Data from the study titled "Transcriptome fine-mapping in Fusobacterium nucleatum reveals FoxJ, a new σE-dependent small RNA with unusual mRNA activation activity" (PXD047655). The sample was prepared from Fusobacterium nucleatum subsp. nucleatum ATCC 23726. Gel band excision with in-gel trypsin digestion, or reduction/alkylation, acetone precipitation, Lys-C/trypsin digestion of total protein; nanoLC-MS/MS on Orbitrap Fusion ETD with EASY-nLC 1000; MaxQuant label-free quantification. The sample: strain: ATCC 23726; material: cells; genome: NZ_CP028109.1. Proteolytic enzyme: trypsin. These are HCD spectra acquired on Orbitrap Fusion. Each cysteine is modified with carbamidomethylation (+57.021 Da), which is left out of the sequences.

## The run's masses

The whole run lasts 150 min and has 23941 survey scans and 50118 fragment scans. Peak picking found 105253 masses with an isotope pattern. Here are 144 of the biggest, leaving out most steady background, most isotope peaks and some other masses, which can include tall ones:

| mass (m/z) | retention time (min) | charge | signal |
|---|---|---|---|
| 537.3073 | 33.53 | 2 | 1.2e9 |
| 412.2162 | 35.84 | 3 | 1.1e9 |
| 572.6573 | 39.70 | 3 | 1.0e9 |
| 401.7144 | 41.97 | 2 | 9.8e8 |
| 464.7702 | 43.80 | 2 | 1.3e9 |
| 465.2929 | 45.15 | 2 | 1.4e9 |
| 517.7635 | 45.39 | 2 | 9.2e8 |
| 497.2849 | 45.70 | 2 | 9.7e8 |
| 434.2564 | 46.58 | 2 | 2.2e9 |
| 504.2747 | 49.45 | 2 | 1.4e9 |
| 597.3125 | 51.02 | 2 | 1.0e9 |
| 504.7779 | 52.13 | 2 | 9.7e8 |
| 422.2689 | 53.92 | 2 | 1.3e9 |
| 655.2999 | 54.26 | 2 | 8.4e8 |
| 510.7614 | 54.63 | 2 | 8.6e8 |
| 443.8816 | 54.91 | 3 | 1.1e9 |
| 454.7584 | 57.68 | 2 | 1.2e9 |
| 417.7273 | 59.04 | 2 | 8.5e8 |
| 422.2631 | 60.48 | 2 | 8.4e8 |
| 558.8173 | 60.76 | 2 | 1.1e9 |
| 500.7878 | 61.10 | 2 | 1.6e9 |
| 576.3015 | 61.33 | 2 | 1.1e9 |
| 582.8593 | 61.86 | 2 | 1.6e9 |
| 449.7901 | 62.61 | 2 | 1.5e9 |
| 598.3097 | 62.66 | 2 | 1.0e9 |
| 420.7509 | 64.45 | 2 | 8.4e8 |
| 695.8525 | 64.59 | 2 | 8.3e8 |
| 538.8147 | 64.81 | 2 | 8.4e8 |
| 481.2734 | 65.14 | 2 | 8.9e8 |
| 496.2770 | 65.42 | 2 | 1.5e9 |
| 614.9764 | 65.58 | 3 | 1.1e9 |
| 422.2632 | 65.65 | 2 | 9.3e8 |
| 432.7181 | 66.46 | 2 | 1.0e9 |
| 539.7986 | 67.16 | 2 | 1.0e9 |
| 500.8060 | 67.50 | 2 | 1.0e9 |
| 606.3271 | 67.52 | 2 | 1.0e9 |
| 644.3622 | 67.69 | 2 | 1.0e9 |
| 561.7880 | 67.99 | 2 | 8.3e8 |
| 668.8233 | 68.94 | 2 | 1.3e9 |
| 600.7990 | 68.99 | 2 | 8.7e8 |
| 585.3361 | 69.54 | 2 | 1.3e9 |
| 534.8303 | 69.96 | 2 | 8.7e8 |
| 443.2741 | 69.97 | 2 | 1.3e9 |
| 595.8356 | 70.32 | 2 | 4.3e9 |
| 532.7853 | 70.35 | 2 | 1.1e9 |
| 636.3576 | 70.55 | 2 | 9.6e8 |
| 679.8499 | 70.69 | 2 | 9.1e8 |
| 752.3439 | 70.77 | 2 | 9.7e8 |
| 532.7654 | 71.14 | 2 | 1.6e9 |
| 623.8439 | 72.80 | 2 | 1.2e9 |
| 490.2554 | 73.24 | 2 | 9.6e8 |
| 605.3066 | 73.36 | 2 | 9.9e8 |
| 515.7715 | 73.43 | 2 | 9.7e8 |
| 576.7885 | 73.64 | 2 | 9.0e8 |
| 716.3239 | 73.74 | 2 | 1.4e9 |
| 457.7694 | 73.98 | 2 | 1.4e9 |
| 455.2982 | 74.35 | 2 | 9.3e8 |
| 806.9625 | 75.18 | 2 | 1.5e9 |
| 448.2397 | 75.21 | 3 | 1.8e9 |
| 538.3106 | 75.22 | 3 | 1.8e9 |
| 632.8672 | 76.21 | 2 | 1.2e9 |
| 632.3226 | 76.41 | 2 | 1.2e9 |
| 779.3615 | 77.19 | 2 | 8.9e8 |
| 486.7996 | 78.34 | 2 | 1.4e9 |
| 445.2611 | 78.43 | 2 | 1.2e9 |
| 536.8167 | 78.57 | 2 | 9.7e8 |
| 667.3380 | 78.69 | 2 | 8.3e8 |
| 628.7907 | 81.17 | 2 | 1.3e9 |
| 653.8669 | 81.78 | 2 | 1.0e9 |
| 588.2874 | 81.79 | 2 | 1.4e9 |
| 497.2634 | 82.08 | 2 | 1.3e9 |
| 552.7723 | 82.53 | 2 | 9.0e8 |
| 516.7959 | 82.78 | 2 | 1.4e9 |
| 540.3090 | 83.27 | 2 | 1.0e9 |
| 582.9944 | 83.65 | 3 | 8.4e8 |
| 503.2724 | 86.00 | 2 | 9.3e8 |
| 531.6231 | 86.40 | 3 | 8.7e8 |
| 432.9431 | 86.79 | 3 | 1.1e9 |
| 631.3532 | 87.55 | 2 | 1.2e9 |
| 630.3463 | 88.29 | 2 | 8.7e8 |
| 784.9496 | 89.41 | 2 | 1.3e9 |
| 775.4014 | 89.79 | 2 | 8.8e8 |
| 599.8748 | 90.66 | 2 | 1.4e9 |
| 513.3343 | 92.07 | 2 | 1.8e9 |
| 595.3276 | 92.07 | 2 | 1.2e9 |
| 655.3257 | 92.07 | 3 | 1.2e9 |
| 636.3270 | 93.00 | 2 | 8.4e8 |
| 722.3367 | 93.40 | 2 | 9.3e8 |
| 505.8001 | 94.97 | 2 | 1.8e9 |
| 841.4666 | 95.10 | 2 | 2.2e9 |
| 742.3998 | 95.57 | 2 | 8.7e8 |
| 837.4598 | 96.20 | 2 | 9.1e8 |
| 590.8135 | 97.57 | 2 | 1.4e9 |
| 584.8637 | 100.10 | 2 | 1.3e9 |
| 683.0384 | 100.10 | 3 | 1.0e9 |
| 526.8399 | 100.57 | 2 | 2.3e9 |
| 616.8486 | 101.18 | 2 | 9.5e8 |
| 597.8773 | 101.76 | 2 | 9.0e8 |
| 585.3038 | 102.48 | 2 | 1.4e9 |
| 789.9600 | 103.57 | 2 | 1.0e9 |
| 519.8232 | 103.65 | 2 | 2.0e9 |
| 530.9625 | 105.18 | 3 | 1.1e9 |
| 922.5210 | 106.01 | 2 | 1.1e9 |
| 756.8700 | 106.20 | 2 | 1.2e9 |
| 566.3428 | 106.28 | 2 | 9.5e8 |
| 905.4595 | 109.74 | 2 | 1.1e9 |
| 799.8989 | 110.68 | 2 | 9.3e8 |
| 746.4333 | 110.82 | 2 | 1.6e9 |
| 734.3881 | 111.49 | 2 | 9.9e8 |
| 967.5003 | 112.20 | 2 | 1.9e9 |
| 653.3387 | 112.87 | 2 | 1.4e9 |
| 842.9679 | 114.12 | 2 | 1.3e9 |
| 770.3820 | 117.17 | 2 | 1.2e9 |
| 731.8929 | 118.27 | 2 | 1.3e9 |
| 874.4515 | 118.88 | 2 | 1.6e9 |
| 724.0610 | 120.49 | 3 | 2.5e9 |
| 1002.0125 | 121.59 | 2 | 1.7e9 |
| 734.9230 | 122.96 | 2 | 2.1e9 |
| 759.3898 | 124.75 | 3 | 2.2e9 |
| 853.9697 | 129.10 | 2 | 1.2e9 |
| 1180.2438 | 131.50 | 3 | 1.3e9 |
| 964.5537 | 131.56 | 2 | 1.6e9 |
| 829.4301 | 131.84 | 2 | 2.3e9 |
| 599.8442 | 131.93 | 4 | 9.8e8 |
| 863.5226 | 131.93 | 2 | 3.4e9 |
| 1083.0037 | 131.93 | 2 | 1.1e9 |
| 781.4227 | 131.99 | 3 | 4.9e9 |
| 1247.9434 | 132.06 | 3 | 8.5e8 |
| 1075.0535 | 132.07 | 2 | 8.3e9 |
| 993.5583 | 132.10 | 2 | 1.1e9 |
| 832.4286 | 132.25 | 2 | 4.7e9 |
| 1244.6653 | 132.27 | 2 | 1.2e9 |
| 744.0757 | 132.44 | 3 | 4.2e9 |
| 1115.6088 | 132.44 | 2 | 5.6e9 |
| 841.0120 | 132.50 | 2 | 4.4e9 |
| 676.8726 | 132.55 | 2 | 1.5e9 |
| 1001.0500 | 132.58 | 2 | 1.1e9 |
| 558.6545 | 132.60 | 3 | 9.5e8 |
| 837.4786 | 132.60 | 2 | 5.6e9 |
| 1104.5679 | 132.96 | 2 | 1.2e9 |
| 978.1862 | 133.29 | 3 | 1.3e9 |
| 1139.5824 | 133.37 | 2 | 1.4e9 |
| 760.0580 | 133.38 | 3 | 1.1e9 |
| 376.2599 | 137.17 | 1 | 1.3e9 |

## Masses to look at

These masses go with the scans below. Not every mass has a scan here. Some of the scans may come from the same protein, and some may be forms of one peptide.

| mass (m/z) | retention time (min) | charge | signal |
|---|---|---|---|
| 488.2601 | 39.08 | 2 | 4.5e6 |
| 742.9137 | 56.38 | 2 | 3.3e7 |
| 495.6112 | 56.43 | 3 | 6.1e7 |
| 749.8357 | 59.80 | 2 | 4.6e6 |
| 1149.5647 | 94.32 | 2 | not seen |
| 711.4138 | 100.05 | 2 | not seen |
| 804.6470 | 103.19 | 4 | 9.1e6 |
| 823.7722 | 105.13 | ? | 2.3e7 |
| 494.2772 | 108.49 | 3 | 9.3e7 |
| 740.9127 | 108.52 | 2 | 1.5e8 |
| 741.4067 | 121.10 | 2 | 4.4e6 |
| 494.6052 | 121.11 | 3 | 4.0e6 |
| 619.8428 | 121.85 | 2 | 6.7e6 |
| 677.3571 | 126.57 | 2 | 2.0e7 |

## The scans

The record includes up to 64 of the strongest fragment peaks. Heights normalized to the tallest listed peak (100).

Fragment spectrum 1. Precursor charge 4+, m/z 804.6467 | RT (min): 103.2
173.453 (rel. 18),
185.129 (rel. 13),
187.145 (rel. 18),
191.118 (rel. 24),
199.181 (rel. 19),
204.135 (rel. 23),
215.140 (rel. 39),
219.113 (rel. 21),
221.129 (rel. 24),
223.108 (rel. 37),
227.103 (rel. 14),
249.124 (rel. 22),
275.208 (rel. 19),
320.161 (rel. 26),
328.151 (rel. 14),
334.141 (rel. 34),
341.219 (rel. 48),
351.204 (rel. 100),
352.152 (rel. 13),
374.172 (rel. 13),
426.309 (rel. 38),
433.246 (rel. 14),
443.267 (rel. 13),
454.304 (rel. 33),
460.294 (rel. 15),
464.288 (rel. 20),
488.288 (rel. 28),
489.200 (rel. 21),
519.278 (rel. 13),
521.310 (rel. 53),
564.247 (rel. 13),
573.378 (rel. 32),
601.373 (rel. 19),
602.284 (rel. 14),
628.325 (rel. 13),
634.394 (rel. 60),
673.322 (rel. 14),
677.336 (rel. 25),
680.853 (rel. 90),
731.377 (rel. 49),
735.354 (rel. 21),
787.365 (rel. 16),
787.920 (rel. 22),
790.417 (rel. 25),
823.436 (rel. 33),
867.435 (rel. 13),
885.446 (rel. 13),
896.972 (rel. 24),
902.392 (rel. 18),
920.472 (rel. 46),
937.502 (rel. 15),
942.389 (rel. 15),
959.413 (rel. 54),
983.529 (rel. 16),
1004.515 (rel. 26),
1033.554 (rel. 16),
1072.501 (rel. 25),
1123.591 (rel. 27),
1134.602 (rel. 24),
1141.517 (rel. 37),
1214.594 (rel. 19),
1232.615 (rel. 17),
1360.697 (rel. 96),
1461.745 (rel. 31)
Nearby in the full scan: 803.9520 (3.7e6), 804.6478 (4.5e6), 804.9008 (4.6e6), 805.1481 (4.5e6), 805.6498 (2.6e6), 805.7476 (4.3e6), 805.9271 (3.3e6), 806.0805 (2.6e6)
Fragment assignments:
| m/z | ion |
|---|---|
| 275.21 | y2 +KK |
| 519.28 | y4 +DE |
| 735.35 | y6 +TD |
| 920.47 | y8 +GK |
| 1033.55 | y9 +L |
| 1134.60 | y10 +T |
| 1360.70 | y12 +PE |
| 680.85 | y12(2+) |
| 1461.75 | y13 +T |
| 731.38 | y13(2+) |
| 787.92 | y14(2+) +I |
| 823.44 | y15(2+) +A |
| 896.97 | y16(2+) +F |
| 602.28 | b5 |
| 673.32 | b6 +A |
| 787.37 | b7 +N |
| 902.39 | b8 +D |
| 959.41 | b9 +G |
| 1072.50 | b10 +I |
| 942.39 | b9-NH3 |
| 1141.52 | b11-H2O |
| 320.16 | int TFA |
| 328.15 | int TPE |
| 334.14 | int SYT-H2O |
| 352.15 | int SYT |
| 374.17 | int PFE |
| 433.25 | int TFAI |
| 489.20 | int PFED |
Peptide: LPFEDANDGISYTFAITPETLGKTDDEKK
Match probability: 0.98
Protein: Formate acetyltransferase (pflB, D5RDZ7)

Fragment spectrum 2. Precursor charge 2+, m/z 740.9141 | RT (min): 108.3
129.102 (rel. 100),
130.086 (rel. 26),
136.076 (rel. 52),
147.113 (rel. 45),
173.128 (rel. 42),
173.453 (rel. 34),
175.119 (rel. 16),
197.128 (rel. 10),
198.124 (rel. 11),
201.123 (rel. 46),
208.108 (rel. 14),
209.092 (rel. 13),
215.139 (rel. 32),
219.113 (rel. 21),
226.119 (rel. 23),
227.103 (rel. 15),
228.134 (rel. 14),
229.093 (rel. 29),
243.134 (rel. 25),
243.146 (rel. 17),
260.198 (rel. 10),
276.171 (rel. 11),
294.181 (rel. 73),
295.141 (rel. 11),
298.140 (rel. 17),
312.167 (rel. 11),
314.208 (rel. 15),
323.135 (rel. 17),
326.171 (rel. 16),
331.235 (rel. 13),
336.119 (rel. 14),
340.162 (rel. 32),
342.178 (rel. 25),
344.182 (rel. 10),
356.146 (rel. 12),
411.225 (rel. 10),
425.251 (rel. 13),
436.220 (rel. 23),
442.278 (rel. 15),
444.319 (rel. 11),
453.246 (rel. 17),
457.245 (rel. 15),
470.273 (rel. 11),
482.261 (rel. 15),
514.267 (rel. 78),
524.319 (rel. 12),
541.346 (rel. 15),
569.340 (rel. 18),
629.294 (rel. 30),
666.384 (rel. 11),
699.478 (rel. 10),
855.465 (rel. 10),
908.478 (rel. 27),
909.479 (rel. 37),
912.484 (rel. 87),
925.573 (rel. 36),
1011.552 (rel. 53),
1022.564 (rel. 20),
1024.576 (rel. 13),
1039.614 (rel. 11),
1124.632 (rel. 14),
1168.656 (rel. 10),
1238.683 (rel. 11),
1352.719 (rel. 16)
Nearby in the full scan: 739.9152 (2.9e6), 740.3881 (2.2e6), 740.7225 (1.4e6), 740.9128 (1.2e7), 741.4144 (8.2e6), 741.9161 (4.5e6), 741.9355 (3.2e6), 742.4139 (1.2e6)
Fragment assignments:
| m/z | ion |
|---|---|
| 147.11 | y1 +K |
| 294.18 | y2 +F |
| 457.25 | y3 +Y |
| 514.27 | y4 +G |
| 629.29 | y5 +D |
| 855.47 | y7 +LL |
| 912.48 | y8 +G |
| 1011.55 | y9 +V |
| 1124.63 | y10 +L |
| 1238.68 | y11 +N |
| 1352.72 | y12 +N |
| 243.15 | b2 +KN |
| 470.27 | b4 +NL |
| 569.34 | b5 +V |
| 1024.58 | b10 |
| 129.10 | y1-H2O |
| 130.09 | y1-NH3 |
| 276.17 | y2-H2O |
| 226.12 | b2-NH3 |
| 340.16 | b3-NH3 |
| 453.25 | b4-NH3 |
| 442.28 | a4 |
| 541.35 | a5 |
| 228.13 | int NL |
| 229.09 | int NN |
| 336.12 | int DGY |
| 342.18 | int NNL |
| 136.08 | Y immonium |
Peptide: KNNLVGLLDGYFK
Match probability: 0.99
Protein: Formate acetyltransferase (pflB, D5RDZ7)
Likely interfering peptide: SLIENPEALAIALK, 2+, precursor 741.43. Ions: b2 201.12, y2 260.20, b3 314.21, y3 331.24, y4 444.32, y7 699.48, y9 925.57, y10 1039.61, y11 1168.66

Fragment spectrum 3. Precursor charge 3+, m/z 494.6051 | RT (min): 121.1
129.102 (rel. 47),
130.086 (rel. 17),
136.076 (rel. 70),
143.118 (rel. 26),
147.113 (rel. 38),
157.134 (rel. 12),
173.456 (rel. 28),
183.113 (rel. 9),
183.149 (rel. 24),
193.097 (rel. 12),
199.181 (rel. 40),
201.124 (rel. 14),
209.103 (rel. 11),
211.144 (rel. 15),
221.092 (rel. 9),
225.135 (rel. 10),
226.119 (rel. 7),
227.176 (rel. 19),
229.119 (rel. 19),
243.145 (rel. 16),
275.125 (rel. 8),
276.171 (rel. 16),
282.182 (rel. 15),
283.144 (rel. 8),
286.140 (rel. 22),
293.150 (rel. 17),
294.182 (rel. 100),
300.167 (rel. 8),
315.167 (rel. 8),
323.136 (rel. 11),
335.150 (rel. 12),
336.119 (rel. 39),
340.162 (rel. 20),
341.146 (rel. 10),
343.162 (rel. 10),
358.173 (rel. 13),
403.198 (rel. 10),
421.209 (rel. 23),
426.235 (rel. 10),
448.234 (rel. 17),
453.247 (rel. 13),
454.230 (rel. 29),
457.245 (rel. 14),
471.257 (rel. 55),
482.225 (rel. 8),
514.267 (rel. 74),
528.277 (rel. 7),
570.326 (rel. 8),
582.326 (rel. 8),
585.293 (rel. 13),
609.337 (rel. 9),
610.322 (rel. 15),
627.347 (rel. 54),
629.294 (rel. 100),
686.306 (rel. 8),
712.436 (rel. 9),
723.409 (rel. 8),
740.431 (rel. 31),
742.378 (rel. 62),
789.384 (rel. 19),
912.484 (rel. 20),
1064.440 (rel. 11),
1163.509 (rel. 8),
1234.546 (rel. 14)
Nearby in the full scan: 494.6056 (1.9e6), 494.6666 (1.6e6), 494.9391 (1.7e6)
Relative to scan 2, this peptide measures about 0.98 Da heavier. Recurring here: scan 2's b2, y1, y2, y3, y4, y5 and y8. Moved by the same mass: that scan's b4 to 471.26, b5 to 570.33.
Fragment assignments:
| m/z | ion |
|---|---|
| 147.11 | y1 +K |
| 294.18 | y2 +F |
| 457.25 | y3 +Y |
| 514.27 | y4 +G |
| 629.29 | y5 +D |
| 742.38 | y6 +L |
| 912.48 | y8 +GL |
| 243.15 | b2 +KN |
| 358.17 | b3 +N[+0.9840] |
| 471.26 | b4 +L |
| 570.33 | b5 +V |
| 627.35 | b6 +G |
| 740.43 | b7 +L |
| 129.10 | y1-H2O |
| 130.09 | y1-NH3 |
| 276.17 | y2-H2O |
| 448.23 | y8-NH3(2+) |
| 225.14 | b2-H2O |
| 226.12 | b2-NH3 |
| 340.16 | b3-H2O |
| 341.15 | b3-NH3 |
| 453.25 | b4-H2O |
| 454.23 | b4-NH3 |
| 609.34 | b6-H2O |
| 610.32 | b6-NH3 |
| 723.41 | b7-NH3 |
| 712.44 | a7 |
| 193.10 | int GY-CO |
| 199.18 | int LL-CO |
| 201.12 | int N[+0.9840]L-CO |
| 221.09 | int GY |
| 227.18 | int LL |
| 229.12 | int N[+0.9840]L |
| 286.14 | int LDG |
| 336.12 | int DGY |
| 343.16 | int NN[+0.9840]L |
| 136.08 | Y immonium |
Peptide: KNN[+0.9840]LVGLLDGYFK
Match probability: 0.95
Protein: Formate acetyltransferase (pflB, D5RDZ7)

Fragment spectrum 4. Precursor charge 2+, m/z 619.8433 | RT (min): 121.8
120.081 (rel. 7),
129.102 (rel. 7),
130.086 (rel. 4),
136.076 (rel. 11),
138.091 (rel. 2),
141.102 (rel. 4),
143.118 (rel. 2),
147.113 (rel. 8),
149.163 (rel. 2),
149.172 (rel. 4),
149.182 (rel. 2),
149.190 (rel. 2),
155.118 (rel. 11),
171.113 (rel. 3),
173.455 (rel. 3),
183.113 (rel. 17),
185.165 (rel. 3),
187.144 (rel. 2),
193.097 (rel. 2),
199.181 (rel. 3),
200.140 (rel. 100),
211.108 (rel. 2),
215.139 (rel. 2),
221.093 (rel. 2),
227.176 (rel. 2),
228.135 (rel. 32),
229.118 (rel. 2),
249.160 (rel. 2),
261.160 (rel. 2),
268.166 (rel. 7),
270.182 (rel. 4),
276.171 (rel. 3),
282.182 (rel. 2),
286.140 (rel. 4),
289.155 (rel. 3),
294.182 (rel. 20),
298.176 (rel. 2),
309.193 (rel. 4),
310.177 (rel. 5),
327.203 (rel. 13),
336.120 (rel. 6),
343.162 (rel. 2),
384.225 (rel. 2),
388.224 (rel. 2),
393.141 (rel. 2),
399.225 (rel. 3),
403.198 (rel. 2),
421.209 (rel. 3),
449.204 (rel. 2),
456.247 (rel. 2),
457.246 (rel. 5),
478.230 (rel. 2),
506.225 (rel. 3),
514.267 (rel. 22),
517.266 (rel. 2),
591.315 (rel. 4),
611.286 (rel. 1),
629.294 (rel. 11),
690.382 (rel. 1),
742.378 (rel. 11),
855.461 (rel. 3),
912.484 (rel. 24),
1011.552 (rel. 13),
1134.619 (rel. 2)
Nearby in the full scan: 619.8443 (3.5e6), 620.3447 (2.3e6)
Relative to scan 2, the neutral mass is about 242.14 Da lighter. The peaks in common include that scan's y1, y2, y3, y4, y5, y7, y8 and y9. Shifted by that mass: scan 2's b4 to 228.14 (b2 here), b5 to 327.20 (b3 here).
Fragment assignments:
| m/z | ion |
|---|---|
| 147.11 | y1 +K |
| 294.18 | y2 +F |
| 457.25 | y3 +Y |
| 514.27 | y4 +G |
| 629.29 | y5 +D |
| 742.38 | y6 +L |
| 855.46 | y7 +L |
| 912.48 | y8 +G |
| 1011.55 | y9 +V |
| 228.14 | b2 +NL |
| 327.20 | b3 +V |
| 384.23 | b4 +G |
| 129.10 | y1-H2O |
| 130.09 | y1-NH3 |
| 276.17 | y2-H2O |
| 611.29 | y5-H2O |
| 211.11 | b2-NH3 |
| 309.19 | b3-H2O |
| 310.18 | b3-NH3 |
| 200.14 | a2 |
| 143.12 | int GL-CO |
| 171.11 | int GL |
| 193.10 | int GY-CO |
| 199.18 | int LL-CO |
| 221.09 | int GY |
| 227.18 | int LL |
| 229.12 | int LD |
| 270.18 | int LVG |
| 286.14 | int LDG |
| 336.12 | int DGY |
| 399.23 | int GLLD |
| 449.20 | int LDGY |
| 120.08 | F immonium |
| 136.08 | Y immonium |
Peptide: NLVGLLDGYFK
Match probability: 0.99
Protein: Formate acetyltransferase (pflB, D5RDZ7)

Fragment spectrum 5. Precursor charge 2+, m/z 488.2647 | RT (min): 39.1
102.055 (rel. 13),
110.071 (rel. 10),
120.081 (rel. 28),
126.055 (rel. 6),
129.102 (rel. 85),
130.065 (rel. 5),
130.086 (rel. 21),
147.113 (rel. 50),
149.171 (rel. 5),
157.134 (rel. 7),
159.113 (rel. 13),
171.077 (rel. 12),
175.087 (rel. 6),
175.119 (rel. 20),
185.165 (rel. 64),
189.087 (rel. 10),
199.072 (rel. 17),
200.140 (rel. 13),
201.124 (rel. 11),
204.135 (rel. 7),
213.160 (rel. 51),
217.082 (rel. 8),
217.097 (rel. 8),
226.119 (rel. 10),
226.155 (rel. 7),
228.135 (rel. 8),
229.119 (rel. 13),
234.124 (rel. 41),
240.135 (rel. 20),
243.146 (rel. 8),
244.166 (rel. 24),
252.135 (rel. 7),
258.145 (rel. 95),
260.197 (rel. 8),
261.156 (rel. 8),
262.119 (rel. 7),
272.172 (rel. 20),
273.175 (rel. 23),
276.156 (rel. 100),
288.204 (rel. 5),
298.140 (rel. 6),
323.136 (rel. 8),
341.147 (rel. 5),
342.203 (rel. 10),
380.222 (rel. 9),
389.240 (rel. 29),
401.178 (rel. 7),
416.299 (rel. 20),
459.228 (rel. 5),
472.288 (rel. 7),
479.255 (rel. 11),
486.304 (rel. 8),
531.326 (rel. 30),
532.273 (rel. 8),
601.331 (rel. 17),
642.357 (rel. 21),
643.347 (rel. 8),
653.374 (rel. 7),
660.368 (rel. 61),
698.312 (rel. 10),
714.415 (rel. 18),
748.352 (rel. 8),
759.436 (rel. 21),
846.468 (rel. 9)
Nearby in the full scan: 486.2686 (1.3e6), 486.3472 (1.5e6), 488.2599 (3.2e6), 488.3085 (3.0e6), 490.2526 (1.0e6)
Fragment assignments:
| m/z | ion |
|---|---|
| 147.11 | y1 +K |
| 244.17 | y2 +P |
| 486.30 | y4 +NK |
| 601.33 | y5 +D |
| 714.42 | y6 +I |
| 262.12 | b2 +NF |
| 129.10 | y1-H2O |
| 130.09 | y1-NH3 |
| 226.16 | y2-H2O |
| 234.12 | a2 |
| 120.08 | F immonium |
Peptide: NFIDNKPK
Match probability: 0.99
Protein: Uncharacterized protein (HMPREF0397_0343, D5RAV8)
Likely interfering peptide: ESVEDRIK, 2+, precursor 488.26. Ions: b2 217.08, y2 260.20, y3 416.30, y4 531.33, y5 660.37, y6 759.44, y7 846.47

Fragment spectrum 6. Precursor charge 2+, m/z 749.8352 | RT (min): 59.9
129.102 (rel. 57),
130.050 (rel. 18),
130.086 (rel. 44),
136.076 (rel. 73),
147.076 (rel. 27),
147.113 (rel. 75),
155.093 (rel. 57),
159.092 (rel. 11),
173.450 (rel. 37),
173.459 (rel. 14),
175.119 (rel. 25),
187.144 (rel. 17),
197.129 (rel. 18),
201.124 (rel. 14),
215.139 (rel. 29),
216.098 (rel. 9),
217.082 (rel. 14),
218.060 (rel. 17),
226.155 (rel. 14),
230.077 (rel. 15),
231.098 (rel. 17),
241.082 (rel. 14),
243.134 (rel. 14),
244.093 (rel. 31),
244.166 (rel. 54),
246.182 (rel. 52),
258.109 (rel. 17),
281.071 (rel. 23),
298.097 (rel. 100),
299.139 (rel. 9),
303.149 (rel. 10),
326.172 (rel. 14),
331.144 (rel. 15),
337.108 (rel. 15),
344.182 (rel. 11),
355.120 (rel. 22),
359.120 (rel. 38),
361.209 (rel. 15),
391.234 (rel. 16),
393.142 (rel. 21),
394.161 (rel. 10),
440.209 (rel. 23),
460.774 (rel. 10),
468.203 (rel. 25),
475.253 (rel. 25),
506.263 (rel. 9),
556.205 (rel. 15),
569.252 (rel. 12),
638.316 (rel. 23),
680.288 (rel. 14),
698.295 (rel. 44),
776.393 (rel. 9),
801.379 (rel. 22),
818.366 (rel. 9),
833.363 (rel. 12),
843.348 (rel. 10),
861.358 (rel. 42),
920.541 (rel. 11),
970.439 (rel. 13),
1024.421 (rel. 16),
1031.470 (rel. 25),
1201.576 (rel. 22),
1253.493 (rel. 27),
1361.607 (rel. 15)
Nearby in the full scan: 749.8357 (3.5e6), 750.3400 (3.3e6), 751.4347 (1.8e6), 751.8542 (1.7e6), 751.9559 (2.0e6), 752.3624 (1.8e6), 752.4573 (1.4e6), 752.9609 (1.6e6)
Fragment assignments:
| m/z | ion |
|---|---|
| 147.11 | y1 +K |
| 246.18 | y2 +V |
| 361.21 | y3 +D |
| 475.25 | y4 +N |
| 638.32 | y5 +Y |
| 801.38 | y6 +Y |
| 1031.47 | y8 +TE |
| 1201.58 | y10 +GI |
| 1361.61 | y11 +C |
| 298.10 | b2 +HC |
| 355.12 | b3 +G |
| 468.20 | b4 +I |
| 569.25 | b5 +T |
| 698.30 | b6 +E |
| 861.36 | b7 +Y |
| 1024.42 | b8 +Y |
| 1253.49 | b10 +ND |
| 129.10 | y1-H2O |
| 130.09 | y1-NH3 |
| 344.18 | y3-NH3 |
| 337.11 | b3-H2O |
| 680.29 | b6-H2O |
| 843.35 | b7-H2O |
| 440.21 | a4 |
| 833.36 | a7 |
| 187.14 | int IT-CO |
| 197.13 | int IT-H2O |
| 215.14 | int IT |
| 218.06 | int CG |
| 230.08 | int ND |
| 231.10 | int TE |
| 331.14 | int CGI |
| 393.14 | int YND |
| 394.16 | int TEY |
| 556.21 | int YYND |
| 136.08 | Y immonium |
Peptide: HCGITEYYNDVK
Match probability: 0.99
Protein: Uncharacterized protein (HMPREF0397_0343, D5RAV8)

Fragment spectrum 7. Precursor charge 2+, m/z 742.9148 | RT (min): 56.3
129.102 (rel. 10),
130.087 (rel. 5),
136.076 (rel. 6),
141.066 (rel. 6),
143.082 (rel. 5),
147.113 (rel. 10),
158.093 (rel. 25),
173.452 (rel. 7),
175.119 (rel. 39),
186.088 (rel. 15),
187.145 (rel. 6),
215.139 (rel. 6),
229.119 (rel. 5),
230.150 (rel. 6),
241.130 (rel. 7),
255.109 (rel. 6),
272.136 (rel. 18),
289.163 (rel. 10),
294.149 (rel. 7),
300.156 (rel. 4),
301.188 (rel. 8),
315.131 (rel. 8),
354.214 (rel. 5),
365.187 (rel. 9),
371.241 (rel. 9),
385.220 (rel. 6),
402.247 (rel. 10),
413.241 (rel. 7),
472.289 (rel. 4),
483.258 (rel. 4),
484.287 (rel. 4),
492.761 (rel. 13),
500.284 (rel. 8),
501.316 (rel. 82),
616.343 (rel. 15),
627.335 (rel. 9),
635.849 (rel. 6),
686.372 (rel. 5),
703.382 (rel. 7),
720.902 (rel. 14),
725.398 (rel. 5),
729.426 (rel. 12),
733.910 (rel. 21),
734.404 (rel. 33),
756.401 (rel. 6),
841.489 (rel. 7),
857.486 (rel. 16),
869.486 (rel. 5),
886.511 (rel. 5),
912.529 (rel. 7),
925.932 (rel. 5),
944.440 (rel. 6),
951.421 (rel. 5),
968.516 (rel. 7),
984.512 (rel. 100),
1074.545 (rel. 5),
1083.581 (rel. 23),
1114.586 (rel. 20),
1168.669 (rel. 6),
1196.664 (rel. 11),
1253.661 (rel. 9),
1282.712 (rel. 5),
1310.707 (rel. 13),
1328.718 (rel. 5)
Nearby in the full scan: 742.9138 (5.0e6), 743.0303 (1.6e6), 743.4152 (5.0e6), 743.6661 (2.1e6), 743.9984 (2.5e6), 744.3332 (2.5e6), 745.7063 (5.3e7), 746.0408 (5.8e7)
Fragment assignments:
| m/z | ion |
|---|---|
| 175.12 | y1 +R |
| 289.16 | y2 +N |
| 402.25 | y3 +I |
| 501.32 | y4 +V |
| 616.34 | y5 +D |
| 729.43 | y6 +L |
| 857.49 | y7 +Q |
| 1114.59 | y9 +EQ |
| 635.85 | y10(2+) +R |
| 686.37 | y11(2+) +T |
| 215.14 | b2 +LT |
| 371.24 | b3 +R |
| 500.28 | b4 +E |
| 756.40 | b6 +QQ |
| 869.49 | b7 +L |
| 984.51 | b8 +D |
| 492.76 | b8(2+) |
| 1083.58 | b9 +V |
| 1196.66 | b10 +I |
| 1310.71 | b11 +N |
| 158.09 | y1-NH3 |
| 272.14 | y2-NH3 |
| 385.22 | y3-NH3 |
| 484.29 | y4-NH3 |
| 968.52 | y8-NH3 |
| 1253.66 | y10-NH3 |
| 627.34 | y10-NH3(2+) |
| 354.21 | b3-NH3 |
| 483.26 | b4-NH3 |
| 187.15 | a2 |
| 472.29 | a4 |
| 841.49 | a7 |
| 1168.67 | a10 |
| 1282.71 | a11 |
| 733.91 | precursor-H2O(2+) |
| 734.40 | precursor-NH3(2+) |
| 229.12 | int LD |
Peptide: LTREQQLDVINR
Match probability: 0.99
Protein: Formate acetyltransferase (pflB, D5RDZ7)

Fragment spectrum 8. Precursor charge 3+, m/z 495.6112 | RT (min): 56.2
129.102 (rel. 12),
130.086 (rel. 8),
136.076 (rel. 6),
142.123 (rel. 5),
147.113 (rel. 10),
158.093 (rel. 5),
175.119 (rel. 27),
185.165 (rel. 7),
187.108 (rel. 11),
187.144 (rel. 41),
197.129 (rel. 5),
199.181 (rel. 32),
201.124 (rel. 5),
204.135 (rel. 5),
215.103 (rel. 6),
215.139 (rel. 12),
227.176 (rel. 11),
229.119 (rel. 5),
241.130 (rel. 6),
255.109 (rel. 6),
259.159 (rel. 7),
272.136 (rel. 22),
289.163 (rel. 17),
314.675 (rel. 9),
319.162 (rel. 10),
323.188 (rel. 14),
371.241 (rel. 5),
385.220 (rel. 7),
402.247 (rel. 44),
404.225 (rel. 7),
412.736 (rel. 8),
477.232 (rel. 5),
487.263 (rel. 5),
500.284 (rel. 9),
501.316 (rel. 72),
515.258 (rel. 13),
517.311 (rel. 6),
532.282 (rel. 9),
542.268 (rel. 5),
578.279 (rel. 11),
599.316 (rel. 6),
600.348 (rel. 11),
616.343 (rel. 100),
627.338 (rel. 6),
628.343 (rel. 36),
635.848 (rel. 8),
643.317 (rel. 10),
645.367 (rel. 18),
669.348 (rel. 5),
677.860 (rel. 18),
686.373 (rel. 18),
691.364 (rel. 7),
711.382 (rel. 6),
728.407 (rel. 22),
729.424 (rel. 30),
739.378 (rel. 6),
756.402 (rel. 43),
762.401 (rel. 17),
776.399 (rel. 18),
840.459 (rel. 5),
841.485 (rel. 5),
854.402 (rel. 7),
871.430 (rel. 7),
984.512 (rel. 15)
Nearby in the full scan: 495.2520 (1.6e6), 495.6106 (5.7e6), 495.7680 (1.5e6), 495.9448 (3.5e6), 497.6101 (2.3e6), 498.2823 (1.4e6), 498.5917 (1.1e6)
The same neutral mass as scan 7, in a different charge state and at about the same time. Recurring here: scan 7's y1, y2, y3, y4, y5, y6, y10(2+) and y11(2+).
Fragment assignments:
| m/z | ion |
|---|---|
| 175.12 | y1 +R |
| 289.16 | y2 +N |
| 402.25 | y3 +I |
| 501.32 | y4 +V |
| 616.34 | y5 +D |
| 729.42 | y6 +L |
| 635.85 | y10(2+) |
| 686.37 | y11(2+) +T |
| 215.14 | b2 +LT |
| 371.24 | b3 +R |
| 500.28 | b4 +E |
| 628.34 | b5 +Q |
| 314.68 | b5(2+) |
| 756.40 | b6 +Q |
| 984.51 | b8 +LD |
| 158.09 | y1-NH3 |
| 272.14 | y2-NH3 |
| 385.22 | y3-NH3 |
| 599.32 | y5-NH3 |
| 840.46 | y7-NH3 |
| 627.34 | y10-NH3(2+) |
| 677.86 | y11-NH3(2+) |
| 197.13 | b2-H2O |
| 739.38 | b6-NH3 |
| 187.14 | a2 |
| 600.35 | a5 |
| 728.41 | a6 |
| 187.11 | int DV-CO |
| 201.12 | int LD-CO |
| 215.10 | int DV |
| 229.12 | int LD |
| 515.26 | int TREQ |
| 542.27 | int REQQ |
Peptide: LTREQQLDVINR
Match probability: 0.99
Protein: Formate acetyltransferase (pflB, D5RDZ7)

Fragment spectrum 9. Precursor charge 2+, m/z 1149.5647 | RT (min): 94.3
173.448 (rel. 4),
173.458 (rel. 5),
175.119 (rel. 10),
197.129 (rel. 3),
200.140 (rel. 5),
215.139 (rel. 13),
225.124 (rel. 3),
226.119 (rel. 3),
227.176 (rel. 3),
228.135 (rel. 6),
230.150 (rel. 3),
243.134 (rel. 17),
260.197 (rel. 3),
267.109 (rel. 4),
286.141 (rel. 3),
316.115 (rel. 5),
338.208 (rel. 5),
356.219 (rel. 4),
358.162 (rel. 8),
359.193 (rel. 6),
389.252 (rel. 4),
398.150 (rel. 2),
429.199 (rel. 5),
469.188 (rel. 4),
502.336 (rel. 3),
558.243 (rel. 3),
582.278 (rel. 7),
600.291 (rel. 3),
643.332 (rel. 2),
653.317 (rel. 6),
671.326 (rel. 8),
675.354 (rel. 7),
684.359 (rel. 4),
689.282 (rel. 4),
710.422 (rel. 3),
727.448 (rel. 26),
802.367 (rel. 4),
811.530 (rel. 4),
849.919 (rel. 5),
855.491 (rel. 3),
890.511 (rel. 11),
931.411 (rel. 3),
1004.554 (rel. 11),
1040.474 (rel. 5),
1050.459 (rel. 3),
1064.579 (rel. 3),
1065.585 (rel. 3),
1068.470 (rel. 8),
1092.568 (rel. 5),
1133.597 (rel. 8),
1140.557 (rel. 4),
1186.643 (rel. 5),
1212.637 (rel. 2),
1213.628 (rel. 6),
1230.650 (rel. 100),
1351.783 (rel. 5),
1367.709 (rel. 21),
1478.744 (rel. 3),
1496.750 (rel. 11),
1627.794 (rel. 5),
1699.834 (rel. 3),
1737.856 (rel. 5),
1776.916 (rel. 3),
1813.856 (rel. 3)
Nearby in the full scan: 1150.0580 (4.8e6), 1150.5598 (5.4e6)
Fragment assignments:
| m/z | ion |
|---|---|
| 175.12 | y1 +R |
| 389.25 | y3 +TI |
| 502.34 | y4 +L |
| 727.45 | y6 +PQ |
| 890.51 | y7 +Y |
| 1004.55 | y8 +N |
| 1133.60 | y9 +E |
| 1230.65 | y10 +P |
| 1367.71 | y11 +H |
| 684.36 | y11(2+) |
| 1496.75 | y12 +E |
| 1627.79 | y13 +M |
| 849.92 | y14(2+) +A |
| 1813.86 | y15 +D |
| 243.13 | b2 +EL |
| 356.22 | b3 +L |
| 600.29 | b5 +ED |
| 671.33 | b6 +A |
| 802.37 | b7 +M |
| 931.41 | b8 +E |
| 1068.47 | b9 +H |
| 710.42 | y6-NH3 |
| 1212.64 | y10-H2O |
| 1213.63 | y10-NH3 |
| 675.35 | y11-H2O(2+) |
| 1478.74 | y12-H2O |
| 225.12 | b2-H2O |
| 338.21 | b3-H2O |
| 582.28 | b5-H2O |
| 653.32 | b6-H2O |
| 1050.46 | b9-H2O |
| 215.14 | a2 |
| 643.33 | a6 |
| 1040.47 | a9 |
| 1140.56 | precursor-H2O(2+) |
| 226.12 | int PQ |
| 227.18 | int LL |
| 267.11 | int EH |
| 316.12 | int EDA |
| 358.16 | int LED |
| 398.15 | int MEH |
| 429.20 | int LEDA |
| 469.19 | int AMEH |
Peptide: ELLEDAMEHPENYPQLTIR
Match probability: 0.90
Protein: Formate acetyltransferase (pflB, D5RDZ7)

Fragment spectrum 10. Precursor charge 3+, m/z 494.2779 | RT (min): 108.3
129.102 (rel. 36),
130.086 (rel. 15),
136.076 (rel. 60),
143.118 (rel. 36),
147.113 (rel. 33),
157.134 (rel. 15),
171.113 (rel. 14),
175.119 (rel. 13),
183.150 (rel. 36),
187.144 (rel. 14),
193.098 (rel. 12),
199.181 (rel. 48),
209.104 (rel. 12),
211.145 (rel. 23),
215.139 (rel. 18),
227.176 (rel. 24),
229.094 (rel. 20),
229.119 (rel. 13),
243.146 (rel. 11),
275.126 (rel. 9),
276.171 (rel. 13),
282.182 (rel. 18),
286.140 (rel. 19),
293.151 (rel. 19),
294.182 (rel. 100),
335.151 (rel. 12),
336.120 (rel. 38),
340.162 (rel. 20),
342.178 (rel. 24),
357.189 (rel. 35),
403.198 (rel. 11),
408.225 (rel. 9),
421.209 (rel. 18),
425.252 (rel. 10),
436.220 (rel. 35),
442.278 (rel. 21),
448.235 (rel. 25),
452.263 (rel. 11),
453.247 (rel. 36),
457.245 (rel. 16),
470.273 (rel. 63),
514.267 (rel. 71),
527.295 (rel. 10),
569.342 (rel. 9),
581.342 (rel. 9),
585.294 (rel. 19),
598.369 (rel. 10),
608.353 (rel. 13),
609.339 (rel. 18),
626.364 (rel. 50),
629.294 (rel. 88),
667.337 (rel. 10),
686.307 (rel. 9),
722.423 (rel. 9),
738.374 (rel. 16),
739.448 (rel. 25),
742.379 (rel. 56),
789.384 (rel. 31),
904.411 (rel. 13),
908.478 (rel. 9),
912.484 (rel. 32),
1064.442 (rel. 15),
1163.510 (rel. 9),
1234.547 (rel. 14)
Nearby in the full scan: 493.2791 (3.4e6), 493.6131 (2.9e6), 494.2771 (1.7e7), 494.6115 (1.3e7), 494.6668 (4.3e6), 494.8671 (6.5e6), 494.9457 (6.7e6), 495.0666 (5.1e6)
The same neutral mass as scan 2, in a different charge state and at about the same time. Shared peaks include that scan's b4, b5, y1, y2, y3, y4, y5 and y8.
Fragment assignments:
| m/z | ion |
|---|---|
| 147.11 | y1 +K |
| 294.18 | y2 +F |
| 457.25 | y3 +Y |
| 514.27 | y4 +G |
| 629.29 | y5 +D |
| 742.38 | y6 +L |
| 912.48 | y8 +GL |
| 243.15 | b2 +KN |
| 357.19 | b3 +N |
| 470.27 | b4 +L |
| 569.34 | b5 +V |
| 626.36 | b6 +G |
| 739.45 | b7 +L |
| 129.10 | y1-H2O |
| 130.09 | y1-NH3 |
| 448.24 | y8-NH3(2+) |
| 340.16 | b3-NH3 |
| 452.26 | b4-H2O |
| 453.25 | b4-NH3 |
| 276.17 | b5-H2O(2+) |
| 608.35 | b6-H2O |
| 609.34 | b6-NH3 |
| 722.42 | b7-NH3 |
| 442.28 | a4 |
| 598.37 | a6 |
| 143.12 | int GL-CO |
| 171.11 | int GL |
| 199.18 | int LL-CO |
| 227.18 | int LL |
| 229.09 | int NN |
| 229.12 | int LD |
| 286.14 | int LDG |
| 336.12 | int DGY |
| 342.18 | int NNL |
| 136.08 | Y immonium |
Peptide: KNNLVGLLDGYFK
Match probability: 0.99
Protein: Formate acetyltransferase (pflB, D5RDZ7)

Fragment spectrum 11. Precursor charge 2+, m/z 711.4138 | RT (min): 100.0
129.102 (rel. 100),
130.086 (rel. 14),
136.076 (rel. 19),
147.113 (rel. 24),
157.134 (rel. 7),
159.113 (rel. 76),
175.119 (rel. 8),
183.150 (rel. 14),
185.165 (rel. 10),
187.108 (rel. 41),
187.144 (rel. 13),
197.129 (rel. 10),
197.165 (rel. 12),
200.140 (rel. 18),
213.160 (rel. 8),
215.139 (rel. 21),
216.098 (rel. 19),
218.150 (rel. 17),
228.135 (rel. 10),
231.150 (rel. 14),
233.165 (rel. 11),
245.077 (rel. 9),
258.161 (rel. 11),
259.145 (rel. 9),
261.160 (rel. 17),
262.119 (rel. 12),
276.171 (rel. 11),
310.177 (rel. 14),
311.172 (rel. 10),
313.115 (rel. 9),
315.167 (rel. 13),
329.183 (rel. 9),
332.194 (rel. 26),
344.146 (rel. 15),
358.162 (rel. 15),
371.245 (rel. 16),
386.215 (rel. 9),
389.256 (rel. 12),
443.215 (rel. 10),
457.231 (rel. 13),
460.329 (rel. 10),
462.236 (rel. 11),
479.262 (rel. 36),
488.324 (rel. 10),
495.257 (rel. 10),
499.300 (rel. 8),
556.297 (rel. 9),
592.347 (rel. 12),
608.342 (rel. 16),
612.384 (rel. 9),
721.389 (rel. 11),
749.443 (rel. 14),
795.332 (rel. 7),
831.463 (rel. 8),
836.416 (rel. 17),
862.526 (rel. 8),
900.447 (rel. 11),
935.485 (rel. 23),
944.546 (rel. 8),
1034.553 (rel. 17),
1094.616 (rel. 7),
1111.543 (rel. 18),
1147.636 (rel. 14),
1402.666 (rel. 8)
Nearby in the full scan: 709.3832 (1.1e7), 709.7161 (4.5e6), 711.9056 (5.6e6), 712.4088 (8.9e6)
Fragment assignments:
| m/z | ion |
|---|---|
| 147.11 | y1 +K |
| 218.15 | y2 +A |
| 332.19 | y3 +N |
| 479.26 | y4 +F |
| 592.35 | y5 +I |
| 721.39 | y6 +E |
| 276.17 | b2 +KF |
| 389.26 | b3 +L |
| 488.32 | b4 +V |
| 129.10 | y1-H2O |
| 130.09 | y1-NH3 |
| 200.14 | y2-H2O |
| 315.17 | y3-NH3 |
| 462.24 | y4-NH3 |
| 258.16 | b2-H2O |
| 259.15 | b2-NH3 |
| 371.25 | b3-H2O |
| 460.33 | a4 |
Peptide: KFLVVNEIFNAK
Match probability: 0.99
Protein: Autotransporter-associated N-terminal domain-containing protein (EII28_09105, A0A3P1VQH3)

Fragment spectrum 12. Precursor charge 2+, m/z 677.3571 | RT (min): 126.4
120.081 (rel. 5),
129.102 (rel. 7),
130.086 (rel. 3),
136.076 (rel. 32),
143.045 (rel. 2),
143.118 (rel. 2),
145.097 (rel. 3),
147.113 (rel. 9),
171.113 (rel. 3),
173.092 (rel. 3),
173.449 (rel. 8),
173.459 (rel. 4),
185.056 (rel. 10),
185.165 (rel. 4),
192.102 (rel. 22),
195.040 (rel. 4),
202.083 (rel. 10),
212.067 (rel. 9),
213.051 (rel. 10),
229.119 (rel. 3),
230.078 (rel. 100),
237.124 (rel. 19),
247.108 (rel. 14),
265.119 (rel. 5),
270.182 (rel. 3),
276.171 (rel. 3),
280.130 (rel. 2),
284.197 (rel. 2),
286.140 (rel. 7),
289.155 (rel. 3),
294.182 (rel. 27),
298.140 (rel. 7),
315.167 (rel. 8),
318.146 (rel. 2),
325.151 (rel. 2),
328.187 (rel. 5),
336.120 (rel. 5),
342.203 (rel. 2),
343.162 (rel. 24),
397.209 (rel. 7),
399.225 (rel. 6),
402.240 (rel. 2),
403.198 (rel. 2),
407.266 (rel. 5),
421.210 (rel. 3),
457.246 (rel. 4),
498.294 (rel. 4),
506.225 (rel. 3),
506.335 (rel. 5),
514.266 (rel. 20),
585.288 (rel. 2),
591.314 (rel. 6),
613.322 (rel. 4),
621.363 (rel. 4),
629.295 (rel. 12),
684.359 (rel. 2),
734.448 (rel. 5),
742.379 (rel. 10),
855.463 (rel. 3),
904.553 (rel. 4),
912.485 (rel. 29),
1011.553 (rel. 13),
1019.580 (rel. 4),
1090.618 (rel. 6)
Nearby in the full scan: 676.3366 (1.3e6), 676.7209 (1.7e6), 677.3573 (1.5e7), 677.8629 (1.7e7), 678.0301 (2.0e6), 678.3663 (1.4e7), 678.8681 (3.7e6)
Against scan 3, the neutral mass is about 128.09 Da lighter. Shared peaks include that scan's y1, y2, y3, y4, y5, y6 and y8. Shifted by that mass: that scan's b3 to 230.08 (b2 here), b4 to 343.16 (b3 here).
Fragment assignments:
| m/z | ion |
|---|---|
| 147.11 | y1 +K |
| 294.18 | y2 +F |
| 457.25 | y3 +Y |
| 514.27 | y4 +G |
| 629.30 | y5 +D |
| 742.38 | y6 +L |
| 855.46 | y7 +L |
| 912.49 | y8 +G |
| 1011.55 | y9 +V |
| 230.08 | b2 +NN[+0.9840] |
| 343.16 | b3 +L |
| 129.10 | y1-H2O |
| 130.09 | y1-NH3 |
| 276.17 | y2-H2O |
| 212.07 | b2-H2O |
| 213.05 | b2-NH3 |
| 325.15 | b3-H2O |
| 202.08 | a2 |
| 315.17 | a3 |
| 143.12 | int GL-CO |
| 171.11 | int GL |
| 229.12 | int N[+0.9840]L |
| 270.18 | int LVG |
| 284.20 | int GLL |
| 286.14 | int LDG |
| 328.19 | int N[+0.9840]LV |
| 336.12 | int DGY |
| 342.20 | int LLD |
| 399.23 | int GLLD |
| 120.08 | F immonium |
| 136.08 | Y immonium |
Peptide: NN[+0.9840]LVGLLDGYFK
Match probability: 0.55
Alternative assignments: N[+0.9840]NLVGLLDGYFK [0.40]
The doubt is over which residue is modified.
Protein: Formate acetyltransferase (pflB, D5RDZ7)

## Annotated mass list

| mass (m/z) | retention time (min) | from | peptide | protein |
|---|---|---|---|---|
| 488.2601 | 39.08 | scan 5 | NFIDNKPK | Uncharacterized protein (D5RAV8) |
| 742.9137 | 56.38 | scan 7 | LTREQQLDVINR | pflB |
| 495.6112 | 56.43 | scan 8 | LTREQQLDVINR | pflB |
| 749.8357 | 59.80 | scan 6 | HCGITEYYNDVK | Uncharacterized protein (D5RAV8) |
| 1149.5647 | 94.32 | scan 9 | ELLEDAMEHPENYPQLTIR | pflB |
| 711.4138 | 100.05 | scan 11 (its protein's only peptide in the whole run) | KFLVVNEIFNAK | Autotransporter-associated N-terminal domain-containing protein (A0A3P1VQH3) (rests on one peptide) |
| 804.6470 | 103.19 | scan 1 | LPFEDANDGISYTFAITPETLGKTDDEKK | pflB |
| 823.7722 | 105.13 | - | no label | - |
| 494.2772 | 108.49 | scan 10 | KNNLVGLLDGYFK | pflB |
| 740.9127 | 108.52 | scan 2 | KNNLVGLLDGYFK | pflB |
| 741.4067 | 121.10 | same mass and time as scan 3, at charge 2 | KNN[+0.9840]LVGLLDGYFK | pflB |
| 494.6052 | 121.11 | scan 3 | KNN[+0.9840]LVGLLDGYFK | pflB |
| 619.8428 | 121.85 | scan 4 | NLVGLLDGYFK | pflB |
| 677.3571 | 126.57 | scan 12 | NN[+0.9840]LVGLLDGYFK (site uncertain) | pflB |

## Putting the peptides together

- Scans 1, 2, 3, 4, 7, 8, 9, 10 and 12: 6 peptides of Formate acetyltransferase (pflB, D5RDZ7). These scans cover residues 643-683, 697-715 and 726-737 of its 743 residues.
- Scans 5 and 6: 2 peptides of Uncharacterized protein (HMPREF0397_0343, D5RAV8). These scans cover residues 153-160 and 221-232 of its 597 residues.